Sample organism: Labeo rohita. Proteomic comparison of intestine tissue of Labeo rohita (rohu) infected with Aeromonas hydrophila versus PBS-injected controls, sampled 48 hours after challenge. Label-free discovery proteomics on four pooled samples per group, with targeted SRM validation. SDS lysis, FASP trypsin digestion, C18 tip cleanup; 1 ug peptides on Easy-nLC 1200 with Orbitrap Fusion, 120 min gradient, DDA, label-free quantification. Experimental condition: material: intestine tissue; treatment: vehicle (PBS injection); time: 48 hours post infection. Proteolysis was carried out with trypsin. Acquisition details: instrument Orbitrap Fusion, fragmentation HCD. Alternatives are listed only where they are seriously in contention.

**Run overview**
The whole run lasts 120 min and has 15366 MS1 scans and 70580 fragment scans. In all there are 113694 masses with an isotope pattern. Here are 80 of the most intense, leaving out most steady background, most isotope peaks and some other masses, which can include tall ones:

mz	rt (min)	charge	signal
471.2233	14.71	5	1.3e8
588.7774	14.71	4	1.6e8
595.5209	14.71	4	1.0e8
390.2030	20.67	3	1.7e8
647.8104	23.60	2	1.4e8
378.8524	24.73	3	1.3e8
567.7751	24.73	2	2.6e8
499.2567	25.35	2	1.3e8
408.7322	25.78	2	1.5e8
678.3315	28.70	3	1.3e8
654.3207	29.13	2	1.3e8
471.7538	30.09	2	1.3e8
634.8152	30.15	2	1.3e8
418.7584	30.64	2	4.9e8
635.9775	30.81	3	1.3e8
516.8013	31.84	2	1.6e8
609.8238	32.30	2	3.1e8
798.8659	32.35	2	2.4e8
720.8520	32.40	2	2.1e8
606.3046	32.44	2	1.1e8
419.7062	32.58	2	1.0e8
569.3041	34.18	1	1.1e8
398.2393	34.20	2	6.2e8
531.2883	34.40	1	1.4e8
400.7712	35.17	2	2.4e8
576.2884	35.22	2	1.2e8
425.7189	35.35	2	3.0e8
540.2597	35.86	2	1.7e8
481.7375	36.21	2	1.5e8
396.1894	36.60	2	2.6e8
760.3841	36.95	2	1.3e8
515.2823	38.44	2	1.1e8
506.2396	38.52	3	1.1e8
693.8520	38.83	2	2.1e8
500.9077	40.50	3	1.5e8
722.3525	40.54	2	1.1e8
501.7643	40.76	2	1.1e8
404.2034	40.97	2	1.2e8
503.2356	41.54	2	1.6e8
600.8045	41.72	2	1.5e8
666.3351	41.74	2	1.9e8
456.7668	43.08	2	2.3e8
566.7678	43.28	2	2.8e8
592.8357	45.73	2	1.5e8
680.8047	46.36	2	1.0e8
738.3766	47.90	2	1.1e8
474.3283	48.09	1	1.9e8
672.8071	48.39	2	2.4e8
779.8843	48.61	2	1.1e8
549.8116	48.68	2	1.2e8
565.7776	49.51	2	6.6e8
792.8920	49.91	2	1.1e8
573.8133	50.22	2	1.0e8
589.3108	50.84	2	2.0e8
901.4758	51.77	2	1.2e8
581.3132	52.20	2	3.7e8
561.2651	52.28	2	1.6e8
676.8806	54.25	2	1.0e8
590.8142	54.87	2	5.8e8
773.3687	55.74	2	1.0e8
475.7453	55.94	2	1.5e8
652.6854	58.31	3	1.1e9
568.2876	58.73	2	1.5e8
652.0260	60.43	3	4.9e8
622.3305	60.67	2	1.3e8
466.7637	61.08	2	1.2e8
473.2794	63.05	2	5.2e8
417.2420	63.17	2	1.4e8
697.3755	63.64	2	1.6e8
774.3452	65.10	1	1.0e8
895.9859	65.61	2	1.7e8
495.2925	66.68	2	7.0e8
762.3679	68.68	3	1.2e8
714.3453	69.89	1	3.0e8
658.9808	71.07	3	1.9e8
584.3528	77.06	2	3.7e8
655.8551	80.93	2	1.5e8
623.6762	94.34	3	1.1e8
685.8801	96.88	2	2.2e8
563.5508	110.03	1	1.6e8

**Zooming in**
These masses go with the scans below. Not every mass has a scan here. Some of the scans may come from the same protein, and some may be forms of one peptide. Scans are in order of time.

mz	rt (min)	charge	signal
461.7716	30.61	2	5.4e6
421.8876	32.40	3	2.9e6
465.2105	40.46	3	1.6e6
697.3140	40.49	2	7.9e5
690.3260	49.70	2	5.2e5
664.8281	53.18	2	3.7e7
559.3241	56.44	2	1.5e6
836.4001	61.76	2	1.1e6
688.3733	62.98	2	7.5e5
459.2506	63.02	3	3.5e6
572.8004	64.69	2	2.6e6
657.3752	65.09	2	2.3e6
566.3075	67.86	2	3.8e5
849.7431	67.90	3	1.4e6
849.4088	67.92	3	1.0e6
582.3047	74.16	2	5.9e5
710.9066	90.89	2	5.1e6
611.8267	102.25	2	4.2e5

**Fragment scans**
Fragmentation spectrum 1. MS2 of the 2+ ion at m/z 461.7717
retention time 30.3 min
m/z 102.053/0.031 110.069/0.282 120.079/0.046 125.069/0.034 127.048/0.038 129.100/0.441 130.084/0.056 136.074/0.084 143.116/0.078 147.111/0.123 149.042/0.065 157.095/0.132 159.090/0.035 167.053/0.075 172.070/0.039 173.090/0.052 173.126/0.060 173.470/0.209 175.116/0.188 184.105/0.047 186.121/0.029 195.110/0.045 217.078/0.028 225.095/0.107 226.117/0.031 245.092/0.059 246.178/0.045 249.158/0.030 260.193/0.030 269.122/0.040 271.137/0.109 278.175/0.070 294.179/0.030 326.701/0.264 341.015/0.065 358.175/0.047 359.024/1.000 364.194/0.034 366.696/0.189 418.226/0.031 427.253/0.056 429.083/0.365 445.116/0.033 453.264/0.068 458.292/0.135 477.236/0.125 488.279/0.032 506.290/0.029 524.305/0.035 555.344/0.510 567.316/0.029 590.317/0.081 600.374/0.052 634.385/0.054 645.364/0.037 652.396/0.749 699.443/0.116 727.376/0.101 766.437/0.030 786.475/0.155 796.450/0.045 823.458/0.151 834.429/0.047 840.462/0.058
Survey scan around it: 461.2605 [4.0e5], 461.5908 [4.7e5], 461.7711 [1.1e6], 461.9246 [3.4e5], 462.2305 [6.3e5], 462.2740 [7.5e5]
ID: VGNPPPTLK
Confidence: firm
Next best: none
Interpreted peaks:
ion	m/z
a(2)	129.100
y(1)-NH3	130.084
y(1)	147.111
b(2)	157.095
y(2)	260.193
internal GNP	269.122
b(3)	271.137
y(5)++	278.175
y(6)++	326.701
y(4)	458.292
internal PPPTL	506.290
y(5)	555.344
y(6)-H2O	634.385
y(6)	652.396
y(7)	766.437
y(8)	823.458

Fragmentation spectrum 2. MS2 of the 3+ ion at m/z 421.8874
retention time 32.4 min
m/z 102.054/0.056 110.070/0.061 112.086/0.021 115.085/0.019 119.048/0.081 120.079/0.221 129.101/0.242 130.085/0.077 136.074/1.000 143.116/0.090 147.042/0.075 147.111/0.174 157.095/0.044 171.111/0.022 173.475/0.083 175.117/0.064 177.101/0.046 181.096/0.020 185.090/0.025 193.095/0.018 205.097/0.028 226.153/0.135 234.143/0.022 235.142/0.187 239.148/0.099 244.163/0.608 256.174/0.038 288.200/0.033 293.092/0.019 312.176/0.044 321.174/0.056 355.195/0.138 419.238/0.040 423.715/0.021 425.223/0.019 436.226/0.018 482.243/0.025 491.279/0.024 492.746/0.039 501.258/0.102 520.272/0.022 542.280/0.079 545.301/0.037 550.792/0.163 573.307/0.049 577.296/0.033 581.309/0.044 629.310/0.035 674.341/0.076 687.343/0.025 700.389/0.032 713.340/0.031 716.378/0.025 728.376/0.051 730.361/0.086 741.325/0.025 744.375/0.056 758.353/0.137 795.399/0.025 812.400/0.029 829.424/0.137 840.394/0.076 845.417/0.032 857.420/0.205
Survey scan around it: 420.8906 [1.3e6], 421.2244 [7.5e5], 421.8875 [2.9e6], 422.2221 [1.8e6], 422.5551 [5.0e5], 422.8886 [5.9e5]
ID: YVRPGNGFEPK
Confidence: firm
Next best: none
Interpreted peaks:
ion	m/z
immonium E	102.054
immonium R-NH3	112.086
immonium F	120.079
y(1)-H2O	129.101
y(1)-NH3	130.085
immonium Y	136.074
y(1)	147.111
internal GF-CO	177.101
internal GF	205.097
y(2)-H2O	226.153
a(2)	235.142
y(2)	244.163
internal VR	256.174
y(3)-H2O	355.195
b(3)	419.238
internal RPGN	425.223
y(9)-NH3++	492.746
y(9)++	501.258
y(4)	520.272
y(10)-NH3++	542.280
y(10)++	550.792
b(5)	573.307
y(5)	577.296
b(6)	687.343
a(7)	716.378
b(7)	744.375
y(8)	845.417

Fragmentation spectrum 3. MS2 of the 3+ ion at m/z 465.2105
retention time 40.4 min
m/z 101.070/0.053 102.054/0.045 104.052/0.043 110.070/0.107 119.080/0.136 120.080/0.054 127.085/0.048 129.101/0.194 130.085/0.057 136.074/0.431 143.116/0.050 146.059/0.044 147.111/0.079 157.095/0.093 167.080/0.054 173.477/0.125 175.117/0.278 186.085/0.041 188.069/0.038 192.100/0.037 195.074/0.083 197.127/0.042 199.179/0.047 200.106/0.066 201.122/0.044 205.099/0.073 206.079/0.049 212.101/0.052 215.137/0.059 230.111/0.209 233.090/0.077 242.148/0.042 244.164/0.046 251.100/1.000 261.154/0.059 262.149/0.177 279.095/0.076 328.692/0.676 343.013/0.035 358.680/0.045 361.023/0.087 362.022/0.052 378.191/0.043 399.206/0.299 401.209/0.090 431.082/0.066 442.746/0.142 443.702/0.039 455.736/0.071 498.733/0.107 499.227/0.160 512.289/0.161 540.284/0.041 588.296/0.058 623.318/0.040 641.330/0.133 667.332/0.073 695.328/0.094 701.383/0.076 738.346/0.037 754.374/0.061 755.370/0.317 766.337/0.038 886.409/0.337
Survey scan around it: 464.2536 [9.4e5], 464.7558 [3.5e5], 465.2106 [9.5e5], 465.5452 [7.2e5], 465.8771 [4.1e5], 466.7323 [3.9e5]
ID: DYTQMNELHSR
Confidence: firm
Next best: none
Interpreted peaks:
ion	m/z
immonium Q	101.070
immonium E	102.054
immonium M	104.052
immonium H	110.070
immonium Y	136.074
y(1)	175.117
y(3)++	200.106
internal TQ-H2O	212.101
internal TQ	230.111
a(2)	251.100
y(2)	262.149
b(2)	279.095
y(6)++	378.191
y(3)	399.206
y(8)-H2O++	498.733
y(8)-NH3++	499.227
y(4)	512.289
y(5)-H2O	623.318
y(5)	641.330
y(6)-NH3	738.346
y(6)	755.370
y(7)	886.409

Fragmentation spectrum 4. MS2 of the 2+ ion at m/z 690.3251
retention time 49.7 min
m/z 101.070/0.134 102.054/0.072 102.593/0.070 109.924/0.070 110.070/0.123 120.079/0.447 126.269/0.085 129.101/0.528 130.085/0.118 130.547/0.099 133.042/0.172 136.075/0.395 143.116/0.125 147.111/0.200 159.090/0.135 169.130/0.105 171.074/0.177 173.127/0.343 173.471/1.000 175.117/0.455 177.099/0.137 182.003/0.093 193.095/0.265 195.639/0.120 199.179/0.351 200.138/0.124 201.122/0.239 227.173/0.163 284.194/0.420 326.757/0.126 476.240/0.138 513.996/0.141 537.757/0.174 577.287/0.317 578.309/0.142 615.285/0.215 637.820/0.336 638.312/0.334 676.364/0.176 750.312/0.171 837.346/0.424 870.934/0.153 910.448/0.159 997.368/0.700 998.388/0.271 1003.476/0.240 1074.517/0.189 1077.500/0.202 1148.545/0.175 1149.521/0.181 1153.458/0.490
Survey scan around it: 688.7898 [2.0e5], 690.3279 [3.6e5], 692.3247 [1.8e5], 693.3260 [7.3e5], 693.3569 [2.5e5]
ID: LLGVC(cam)SSVDNC(cam)R
Confidence: firm
Next best: none
Interpreted peaks:
ion	m/z
immonium C(cam)	133.042
y(1)	175.117
a(2)	199.179
b(2)	227.173
b(3)	284.194
y(6)	750.312
y(7)	837.346
y(8)	997.368
y(10)	1153.458

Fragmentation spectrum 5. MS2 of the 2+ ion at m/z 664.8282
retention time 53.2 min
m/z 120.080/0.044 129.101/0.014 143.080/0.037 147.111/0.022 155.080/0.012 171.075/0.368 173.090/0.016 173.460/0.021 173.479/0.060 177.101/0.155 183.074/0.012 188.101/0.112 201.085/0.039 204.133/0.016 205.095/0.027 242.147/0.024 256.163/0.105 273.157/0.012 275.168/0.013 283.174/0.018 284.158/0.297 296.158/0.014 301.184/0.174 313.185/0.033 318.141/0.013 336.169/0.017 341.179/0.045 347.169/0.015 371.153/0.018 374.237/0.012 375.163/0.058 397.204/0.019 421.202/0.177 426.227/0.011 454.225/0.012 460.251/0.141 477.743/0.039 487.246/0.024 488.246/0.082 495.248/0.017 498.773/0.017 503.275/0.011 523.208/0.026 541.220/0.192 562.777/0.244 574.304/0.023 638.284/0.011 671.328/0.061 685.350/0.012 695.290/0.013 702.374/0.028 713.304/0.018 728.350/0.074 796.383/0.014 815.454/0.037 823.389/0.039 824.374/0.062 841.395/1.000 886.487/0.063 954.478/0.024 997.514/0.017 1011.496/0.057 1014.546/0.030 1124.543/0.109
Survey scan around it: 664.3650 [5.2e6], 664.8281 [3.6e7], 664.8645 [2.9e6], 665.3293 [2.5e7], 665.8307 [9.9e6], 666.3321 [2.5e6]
ID: unidentified

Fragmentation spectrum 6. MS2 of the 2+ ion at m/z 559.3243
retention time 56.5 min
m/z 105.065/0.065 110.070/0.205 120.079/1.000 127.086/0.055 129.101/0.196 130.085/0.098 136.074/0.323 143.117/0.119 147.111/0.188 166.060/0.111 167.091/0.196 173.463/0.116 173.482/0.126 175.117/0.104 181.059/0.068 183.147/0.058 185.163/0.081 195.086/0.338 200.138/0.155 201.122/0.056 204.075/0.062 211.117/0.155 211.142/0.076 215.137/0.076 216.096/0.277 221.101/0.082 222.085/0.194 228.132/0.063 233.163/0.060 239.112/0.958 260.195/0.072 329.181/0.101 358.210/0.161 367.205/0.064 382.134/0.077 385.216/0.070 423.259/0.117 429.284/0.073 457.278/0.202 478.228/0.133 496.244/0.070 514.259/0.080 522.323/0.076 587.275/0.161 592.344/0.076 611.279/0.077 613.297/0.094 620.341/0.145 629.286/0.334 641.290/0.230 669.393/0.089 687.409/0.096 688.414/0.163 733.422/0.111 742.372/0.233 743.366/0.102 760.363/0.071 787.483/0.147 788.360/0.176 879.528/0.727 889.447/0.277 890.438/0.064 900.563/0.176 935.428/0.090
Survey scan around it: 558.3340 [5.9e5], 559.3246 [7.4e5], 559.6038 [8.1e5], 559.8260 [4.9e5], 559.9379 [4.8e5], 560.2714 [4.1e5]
ID: THPLFVYLK
Confidence: firm
Next best: none
Interpreted peaks:
ion	m/z
immonium H	110.070
immonium F	120.079
y(1)-H2O	129.101
y(1)-NH3	130.085
immonium Y	136.074
y(1)	147.111
a(2)	211.117
b(2)-H2O	221.101
b(2)	239.112
y(2)	260.195
internal PLF	358.210
y(3)	423.259
internal PLFV	457.278
y(4)	522.323
internal PLFVY	620.341
y(5)	669.393
internal PLFVYL	733.422
y(7)	879.528
Likely interfering peptide: KGEYYFFIDEHTK (3+), giving y(3) 385.216, b(4) 478.228, y(4) 514.259, y(5) 629.286, b(5) 641.290, y(6) 742.372, b(6) 788.360, b(7) 935.428

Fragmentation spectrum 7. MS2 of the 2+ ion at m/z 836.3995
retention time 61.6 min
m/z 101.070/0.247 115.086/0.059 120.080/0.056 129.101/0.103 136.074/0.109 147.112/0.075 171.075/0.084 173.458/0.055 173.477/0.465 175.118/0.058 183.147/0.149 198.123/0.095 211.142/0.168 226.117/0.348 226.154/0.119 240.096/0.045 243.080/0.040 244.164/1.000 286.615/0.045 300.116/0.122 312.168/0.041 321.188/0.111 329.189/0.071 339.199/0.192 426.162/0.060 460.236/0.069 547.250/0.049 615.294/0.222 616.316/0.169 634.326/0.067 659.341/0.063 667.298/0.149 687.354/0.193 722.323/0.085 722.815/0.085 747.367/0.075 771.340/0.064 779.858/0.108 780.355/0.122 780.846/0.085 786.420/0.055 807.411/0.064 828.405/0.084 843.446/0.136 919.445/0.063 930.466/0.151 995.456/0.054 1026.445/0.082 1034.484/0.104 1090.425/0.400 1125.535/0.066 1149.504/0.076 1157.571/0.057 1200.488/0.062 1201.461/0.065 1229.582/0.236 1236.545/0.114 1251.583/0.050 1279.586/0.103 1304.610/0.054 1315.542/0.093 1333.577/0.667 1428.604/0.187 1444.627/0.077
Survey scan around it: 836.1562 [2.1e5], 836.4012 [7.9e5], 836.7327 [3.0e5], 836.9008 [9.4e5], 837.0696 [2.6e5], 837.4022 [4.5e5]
ID: LPQPSDDATSLMGDPK
Confidence: firm
Next best: none
Interpreted peaks:
ion	m/z
immonium Q	101.070
y(1)-H2O	129.101
y(1)	147.112
a(2)	183.147
internal PQ-CO	198.123
b(2)	211.142
internal PQ	226.117
y(2)-H2O	226.154
y(2)	244.164
internal PSD	300.116
b(3)-H2O	321.188
b(3)	339.199
y(9)++	460.236
y(5)	547.250
y(13)++	667.298
y(14)-H2O++	722.323
y(14)-NH3++	722.815
y(7)	747.367
y(15)-NH3++	771.340
y(15)++	779.858
y(15)++ isotope	780.355
y(9)	919.445
y(10)	1034.484
b(11)	1125.535
y(11)	1149.504
y(12)	1236.545
y(13)	1333.577
b(14)	1428.604
y(14)-NH3	1444.627

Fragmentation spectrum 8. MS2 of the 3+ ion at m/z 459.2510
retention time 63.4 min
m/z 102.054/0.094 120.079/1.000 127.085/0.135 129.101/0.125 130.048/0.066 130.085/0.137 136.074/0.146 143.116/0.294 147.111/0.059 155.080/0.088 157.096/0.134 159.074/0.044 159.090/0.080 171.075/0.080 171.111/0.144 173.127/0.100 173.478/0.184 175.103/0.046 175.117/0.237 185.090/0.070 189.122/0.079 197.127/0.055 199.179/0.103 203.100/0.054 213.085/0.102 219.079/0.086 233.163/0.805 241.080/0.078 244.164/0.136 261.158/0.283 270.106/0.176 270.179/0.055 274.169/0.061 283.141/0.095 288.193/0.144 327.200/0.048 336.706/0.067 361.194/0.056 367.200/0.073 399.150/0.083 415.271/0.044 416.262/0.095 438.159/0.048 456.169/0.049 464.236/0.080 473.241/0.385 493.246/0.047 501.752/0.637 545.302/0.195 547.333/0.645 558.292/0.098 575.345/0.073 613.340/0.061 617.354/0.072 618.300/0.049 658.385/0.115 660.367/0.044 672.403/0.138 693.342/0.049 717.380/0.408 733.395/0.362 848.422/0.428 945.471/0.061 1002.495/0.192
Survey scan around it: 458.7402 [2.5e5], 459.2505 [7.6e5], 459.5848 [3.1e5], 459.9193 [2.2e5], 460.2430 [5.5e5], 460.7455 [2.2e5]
ID: FLIGPDGEPFKR
Confidence: firm
Next best: none
Interpreted peaks:
ion	m/z
immonium E	102.054
immonium F	120.079
internal GP-CO	127.085
internal IG-CO	143.116
internal GP	155.080
internal IG	171.111
y(1)	175.117
internal PD-CO	185.090
internal PD	213.085
a(2)	233.163
b(2)	261.158
internal GPD	270.106
y(4)++	274.169
y(6)++	367.200
internal PDGE	399.150
y(8)-H2O++	464.236
y(8)++	473.241
y(9)++	501.752
y(4)	547.333
y(10)++	558.292
y(6)	733.395
y(7)	848.422
y(8)	945.471
y(9)	1002.495

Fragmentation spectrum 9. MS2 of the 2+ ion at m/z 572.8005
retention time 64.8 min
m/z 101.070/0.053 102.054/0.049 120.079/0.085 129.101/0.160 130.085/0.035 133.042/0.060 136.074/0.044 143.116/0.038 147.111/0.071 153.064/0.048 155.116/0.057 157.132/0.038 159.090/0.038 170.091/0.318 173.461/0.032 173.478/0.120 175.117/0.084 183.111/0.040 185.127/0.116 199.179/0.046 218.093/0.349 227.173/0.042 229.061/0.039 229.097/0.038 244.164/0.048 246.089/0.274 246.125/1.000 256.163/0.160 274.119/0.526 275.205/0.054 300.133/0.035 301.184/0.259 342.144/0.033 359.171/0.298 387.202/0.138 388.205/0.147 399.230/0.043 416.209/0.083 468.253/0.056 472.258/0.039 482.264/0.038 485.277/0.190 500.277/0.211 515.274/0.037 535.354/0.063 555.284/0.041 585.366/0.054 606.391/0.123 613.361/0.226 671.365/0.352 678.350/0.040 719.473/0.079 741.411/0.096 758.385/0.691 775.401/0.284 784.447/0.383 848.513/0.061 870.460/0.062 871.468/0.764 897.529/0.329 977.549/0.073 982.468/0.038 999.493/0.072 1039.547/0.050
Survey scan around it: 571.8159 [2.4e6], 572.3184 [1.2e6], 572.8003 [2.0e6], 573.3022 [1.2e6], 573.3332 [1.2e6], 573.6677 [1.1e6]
ID: C(cam)IIWSPVNR
Confidence: good
Next best: none
Interpreted peaks:
ion	m/z
a(1)	133.042
immonium W	159.090
y(1)	175.117
a(2)	246.125
b(2)	274.119
b(3)	387.202
y(4)-NH3	468.253
y(4)	485.277
internal IIWS	500.277
y(5)-NH3	555.284
y(6)	758.385
y(7)	871.468
Likely interfering peptide: NMLLVGVDGPK (2+), giving y(1) 147.111, y(2) 244.164, b(2) 246.089, y(3) 301.184, b(3) 359.171, y(4) 416.209, y(5) 515.274, y(7) 671.365, y(8) 784.447, y(9) 897.529

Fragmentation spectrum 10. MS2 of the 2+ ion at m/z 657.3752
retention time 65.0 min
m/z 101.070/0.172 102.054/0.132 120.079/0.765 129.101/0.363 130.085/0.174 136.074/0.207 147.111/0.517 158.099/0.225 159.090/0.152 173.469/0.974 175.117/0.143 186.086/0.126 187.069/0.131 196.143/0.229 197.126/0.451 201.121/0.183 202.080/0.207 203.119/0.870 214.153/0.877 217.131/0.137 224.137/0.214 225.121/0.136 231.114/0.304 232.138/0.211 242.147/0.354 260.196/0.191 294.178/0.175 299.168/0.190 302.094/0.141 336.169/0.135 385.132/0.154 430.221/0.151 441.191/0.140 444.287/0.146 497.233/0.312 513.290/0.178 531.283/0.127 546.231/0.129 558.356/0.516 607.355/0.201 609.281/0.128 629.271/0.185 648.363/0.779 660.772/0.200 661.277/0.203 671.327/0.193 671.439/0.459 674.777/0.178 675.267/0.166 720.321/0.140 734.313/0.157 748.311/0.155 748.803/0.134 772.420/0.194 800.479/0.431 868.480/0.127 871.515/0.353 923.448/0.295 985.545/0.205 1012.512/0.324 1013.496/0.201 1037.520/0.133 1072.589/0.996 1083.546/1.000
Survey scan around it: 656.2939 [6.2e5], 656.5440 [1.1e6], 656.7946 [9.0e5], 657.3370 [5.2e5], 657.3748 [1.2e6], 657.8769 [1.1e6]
ID: QLSNAELGQLIK
Confidence: firm
Next best: none
Interpreted peaks:
ion	m/z
a(1)	101.070
immonium E	102.054
y(1)-H2O	129.101
y(1)-NH3	130.085
y(1)	147.111
a(2)	214.153
b(2)-H2O	224.137
b(2)-NH3	225.121
b(2)	242.147
y(2)	260.196
internal LGQ	299.168
b(5)-NH3	497.233
y(5)	558.356
precursor-H2O++	648.363
y(6)	671.439
y(7)	800.479
y(8)	871.515
b(9)-H2O	923.448
b(10)-NH3	1037.520
y(10)	1072.589

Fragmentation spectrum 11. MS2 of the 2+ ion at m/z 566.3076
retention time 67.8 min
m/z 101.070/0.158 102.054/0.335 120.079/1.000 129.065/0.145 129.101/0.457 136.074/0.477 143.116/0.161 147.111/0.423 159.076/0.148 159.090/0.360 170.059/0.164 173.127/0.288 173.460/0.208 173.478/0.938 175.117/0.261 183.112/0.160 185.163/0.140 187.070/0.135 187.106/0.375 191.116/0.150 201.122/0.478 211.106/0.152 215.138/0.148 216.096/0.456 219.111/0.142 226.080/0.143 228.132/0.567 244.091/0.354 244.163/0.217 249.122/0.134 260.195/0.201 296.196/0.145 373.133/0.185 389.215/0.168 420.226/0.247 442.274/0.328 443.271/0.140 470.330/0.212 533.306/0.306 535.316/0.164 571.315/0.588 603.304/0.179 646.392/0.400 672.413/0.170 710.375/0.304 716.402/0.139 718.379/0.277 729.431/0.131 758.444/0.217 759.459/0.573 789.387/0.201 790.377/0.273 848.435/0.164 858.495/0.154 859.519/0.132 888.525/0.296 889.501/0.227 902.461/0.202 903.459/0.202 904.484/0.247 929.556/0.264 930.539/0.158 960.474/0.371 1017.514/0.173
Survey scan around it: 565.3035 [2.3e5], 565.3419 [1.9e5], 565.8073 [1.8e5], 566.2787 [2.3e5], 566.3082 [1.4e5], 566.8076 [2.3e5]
ID: NEEILLC(cam)LK
Confidence: firm
Next best: none
Interpreted peaks:
ion	m/z
immonium E	102.054
y(1)-H2O	129.101
y(1)	147.111
a(2)	216.096
b(2)-H2O	226.080
b(2)	244.091
y(2)	260.195
b(3)	373.133
y(3)	420.226
y(4)	533.306
y(5)	646.392
y(7)	888.525

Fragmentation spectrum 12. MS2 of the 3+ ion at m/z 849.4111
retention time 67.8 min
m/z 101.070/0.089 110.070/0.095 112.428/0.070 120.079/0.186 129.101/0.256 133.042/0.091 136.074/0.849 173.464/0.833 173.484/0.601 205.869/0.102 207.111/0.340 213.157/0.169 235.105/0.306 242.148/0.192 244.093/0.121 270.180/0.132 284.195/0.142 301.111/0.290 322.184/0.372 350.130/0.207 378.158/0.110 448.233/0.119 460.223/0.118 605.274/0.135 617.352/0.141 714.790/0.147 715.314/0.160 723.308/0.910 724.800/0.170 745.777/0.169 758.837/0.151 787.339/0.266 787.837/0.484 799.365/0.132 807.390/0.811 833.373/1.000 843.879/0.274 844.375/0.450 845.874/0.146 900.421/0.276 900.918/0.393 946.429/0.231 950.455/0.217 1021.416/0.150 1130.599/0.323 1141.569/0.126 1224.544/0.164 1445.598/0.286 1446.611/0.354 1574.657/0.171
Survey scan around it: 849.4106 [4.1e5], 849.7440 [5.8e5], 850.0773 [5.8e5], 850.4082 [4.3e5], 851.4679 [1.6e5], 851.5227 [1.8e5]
ID: YADQGLVILGAPC(cam)NQFGHQENSK
Confidence: good
Next best: none
Interpreted peaks:
ion	m/z
immonium Q	101.070
immonium H	110.070
immonium F	120.079
y(1)-H2O	129.101
immonium C(cam)	133.042
immonium Y	136.074
a(2)	207.111
b(2)	235.105
internal LGA	242.148
internal GLV	270.180
internal ILG	284.195
internal DQG	301.111
b(3)	350.130
y(12)-NH3++	714.790
y(12)++	723.308
y(13)++	758.837
y(14)++	787.339
y(14)++ isotope	787.837
y(7)	799.365
y(15)++	843.879
y(15)++ isotope	844.375
y(16)++	900.421
y(16)++ isotope	900.918
y(8)	946.429
y(12)	1445.598
y(12) isotope	1446.611

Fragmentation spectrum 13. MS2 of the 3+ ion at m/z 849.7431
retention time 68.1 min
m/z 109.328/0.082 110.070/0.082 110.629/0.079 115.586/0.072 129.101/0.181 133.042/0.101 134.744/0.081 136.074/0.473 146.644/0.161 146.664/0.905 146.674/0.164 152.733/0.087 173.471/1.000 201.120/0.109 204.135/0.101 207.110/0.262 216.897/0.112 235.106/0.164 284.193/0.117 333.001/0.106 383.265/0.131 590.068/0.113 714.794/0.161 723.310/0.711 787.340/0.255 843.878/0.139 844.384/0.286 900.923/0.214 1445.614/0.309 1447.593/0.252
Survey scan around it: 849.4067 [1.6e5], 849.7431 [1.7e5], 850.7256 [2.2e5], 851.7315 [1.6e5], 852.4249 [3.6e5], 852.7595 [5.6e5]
ID: YADQGLVILGAPC(cam)NQFGHQENSK isolated at M+1
Confidence: tentative
Next best: none
Interpreted peaks:
ion	m/z
immonium H	110.070
y(1)-H2O	129.101
immonium C(cam)	133.042
immonium Y	136.074
a(2)	207.110
b(2)	235.106
internal ILG	284.193
internal GLVI	383.265
y(12)-NH3++	714.794
y(12)++	723.310
y(14)++	787.340
y(15)++	843.878
y(15)++ isotope	844.384
y(12)	1445.614

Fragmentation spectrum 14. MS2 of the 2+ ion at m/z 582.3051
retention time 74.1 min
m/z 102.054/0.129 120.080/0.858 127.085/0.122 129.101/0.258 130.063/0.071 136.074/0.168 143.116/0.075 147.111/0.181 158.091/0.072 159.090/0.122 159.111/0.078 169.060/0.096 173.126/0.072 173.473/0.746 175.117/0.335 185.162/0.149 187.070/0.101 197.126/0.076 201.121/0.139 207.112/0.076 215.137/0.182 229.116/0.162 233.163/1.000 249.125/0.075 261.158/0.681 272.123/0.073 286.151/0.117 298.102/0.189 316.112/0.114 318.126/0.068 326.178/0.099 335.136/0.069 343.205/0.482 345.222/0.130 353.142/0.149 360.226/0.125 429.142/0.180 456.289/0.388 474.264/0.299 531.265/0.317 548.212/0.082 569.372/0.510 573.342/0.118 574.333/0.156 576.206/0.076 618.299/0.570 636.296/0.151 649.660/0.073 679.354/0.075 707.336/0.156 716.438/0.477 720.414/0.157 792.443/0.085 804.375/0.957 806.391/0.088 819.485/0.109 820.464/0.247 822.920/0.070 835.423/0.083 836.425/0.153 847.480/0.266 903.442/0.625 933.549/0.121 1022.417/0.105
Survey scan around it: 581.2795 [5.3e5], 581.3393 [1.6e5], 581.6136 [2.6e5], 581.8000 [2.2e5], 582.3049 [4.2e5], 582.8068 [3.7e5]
ID: FIVWSPVC(cam)R
Confidence: good
Next best: none
Interpreted peaks:
ion	m/z
immonium F	120.080
y(1)-NH3	158.091
immonium W	159.090
y(1)	175.117
a(2)	233.163
b(2)	261.158
b(3)	360.226
y(4)	531.265
y(5)	618.299
y(6)	804.375
y(7)	903.442
Likely interfering peptide: EGEMFLLPAR (2+), giving b(2) 187.070, b(3) 316.112, y(3) 343.205, y(4) 456.289, y(5) 569.372, y(6) 716.438, y(7) 847.480

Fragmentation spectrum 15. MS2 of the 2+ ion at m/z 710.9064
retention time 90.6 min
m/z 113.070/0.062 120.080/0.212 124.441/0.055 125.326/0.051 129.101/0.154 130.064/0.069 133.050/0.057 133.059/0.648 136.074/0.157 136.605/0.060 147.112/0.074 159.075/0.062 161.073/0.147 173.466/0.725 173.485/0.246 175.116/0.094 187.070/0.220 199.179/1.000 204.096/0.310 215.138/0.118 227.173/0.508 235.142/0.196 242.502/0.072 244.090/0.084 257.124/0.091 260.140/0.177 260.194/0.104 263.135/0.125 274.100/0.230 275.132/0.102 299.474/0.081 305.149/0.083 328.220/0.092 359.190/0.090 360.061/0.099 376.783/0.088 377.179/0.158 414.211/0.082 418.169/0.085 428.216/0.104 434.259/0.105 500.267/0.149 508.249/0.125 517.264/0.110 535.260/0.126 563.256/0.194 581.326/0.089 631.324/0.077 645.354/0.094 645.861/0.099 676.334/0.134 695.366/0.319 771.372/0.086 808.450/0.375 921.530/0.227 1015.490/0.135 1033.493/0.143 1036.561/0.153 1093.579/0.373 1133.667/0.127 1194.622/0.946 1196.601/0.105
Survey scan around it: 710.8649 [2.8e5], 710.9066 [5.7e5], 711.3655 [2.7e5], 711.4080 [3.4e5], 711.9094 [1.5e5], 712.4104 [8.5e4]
ID: LLTGDLLNFSSLK
Confidence: firm
Next best: none
Interpreted peaks:
ion	m/z
immonium F	120.080
y(1)-H2O	129.101
y(1)	147.112
internal TG	159.075
a(2)	199.179
internal LT	215.138
b(2)	227.173
y(2)	260.194
internal TGD	274.100
b(3)	328.220
y(4)	434.259
b(5)	500.267
y(5)	581.326
y(12)-H2O++	645.354
y(12)-H2O++ isotope	645.861
y(6)	695.366
y(7)	808.450
y(8)	921.530
y(9)	1036.561
y(10)	1093.579
y(11)	1194.622

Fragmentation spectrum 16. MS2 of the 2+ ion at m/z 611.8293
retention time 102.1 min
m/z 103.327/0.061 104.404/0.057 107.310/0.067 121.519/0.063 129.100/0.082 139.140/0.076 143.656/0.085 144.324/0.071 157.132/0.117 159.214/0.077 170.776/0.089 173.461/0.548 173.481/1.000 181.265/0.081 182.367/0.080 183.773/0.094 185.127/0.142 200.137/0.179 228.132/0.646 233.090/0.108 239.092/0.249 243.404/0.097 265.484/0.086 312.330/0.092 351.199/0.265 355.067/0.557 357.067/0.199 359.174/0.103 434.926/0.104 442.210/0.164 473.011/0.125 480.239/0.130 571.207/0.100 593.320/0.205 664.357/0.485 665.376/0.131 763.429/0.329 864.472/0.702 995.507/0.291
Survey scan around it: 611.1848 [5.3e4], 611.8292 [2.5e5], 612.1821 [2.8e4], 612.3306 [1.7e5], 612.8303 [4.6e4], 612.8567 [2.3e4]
ID: unassigned

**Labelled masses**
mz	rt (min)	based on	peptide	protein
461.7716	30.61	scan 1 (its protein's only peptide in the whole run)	VGNPPPTLK	Transferrin variant C (A0A498N853) (rests on one peptide)
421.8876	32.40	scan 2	YVRPGNGFEPK	Glutathione peroxidase 1 (A0ABQ8M857)
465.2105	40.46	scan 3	DYTQMNELHSR	Glutathione peroxidase 1 (A0ABQ8M857)
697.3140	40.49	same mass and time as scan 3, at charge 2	DYTQMNELHSR	Glutathione peroxidase 1 (A0ABQ8M857)
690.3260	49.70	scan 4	LLGVC(cam)SSVDNC(cam)R	RNA-binding protein 47 (A0ABQ8N0K4)
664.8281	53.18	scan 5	unknown	-
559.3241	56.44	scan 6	THPLFVYLK	Glutathione peroxidase 1 (A0ABQ8M857)
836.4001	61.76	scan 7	LPQPSDDATSLMGDPK	Glutathione peroxidase 1 (A0ABQ8M857)
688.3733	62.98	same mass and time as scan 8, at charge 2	FLIGPDGEPFKR	Glutathione peroxidase 1 (A0ABQ8M857)
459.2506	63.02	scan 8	FLIGPDGEPFKR	Glutathione peroxidase 1 (A0ABQ8M857)
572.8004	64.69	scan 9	C(cam)IIWSPVNR	Glutathione peroxidase 1 (A0ABQ8M857)
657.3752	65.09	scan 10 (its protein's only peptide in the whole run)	QLSNAELGQLIK	Protein S100-A5 (A0ABQ8LXB2) (rests on one peptide)
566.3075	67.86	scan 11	NEEILLC(cam)LK	Glutathione peroxidase 1 (A0ABQ8M857)
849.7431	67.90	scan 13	YADQGLVILGAPC(cam)NQFGHQENSK isolated at M+1 (uncertain)	Glutathione peroxidase 1 (A0ABQ8M857), if the peptide is right
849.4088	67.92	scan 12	YADQGLVILGAPC(cam)NQFGHQENSK	Glutathione peroxidase 1 (A0ABQ8M857)
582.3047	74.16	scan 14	FIVWSPVC(cam)R	a variant or close relative of Glutathione peroxidase 1 (A0ABQ8M857)
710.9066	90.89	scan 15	LLTGDLLNFSSLK	Glutathione peroxidase 1 (A0ABQ8M857)
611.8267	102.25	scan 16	unknown	-

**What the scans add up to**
- Scans 2, 3, 6, 7, 8, 9, 11, 12, 14 and 15: 10 peptides of Glutathione peroxidase 1 (H4Q32_023255, A0ABQ8M857) or of its close relatives. Scan 13 may belong here too.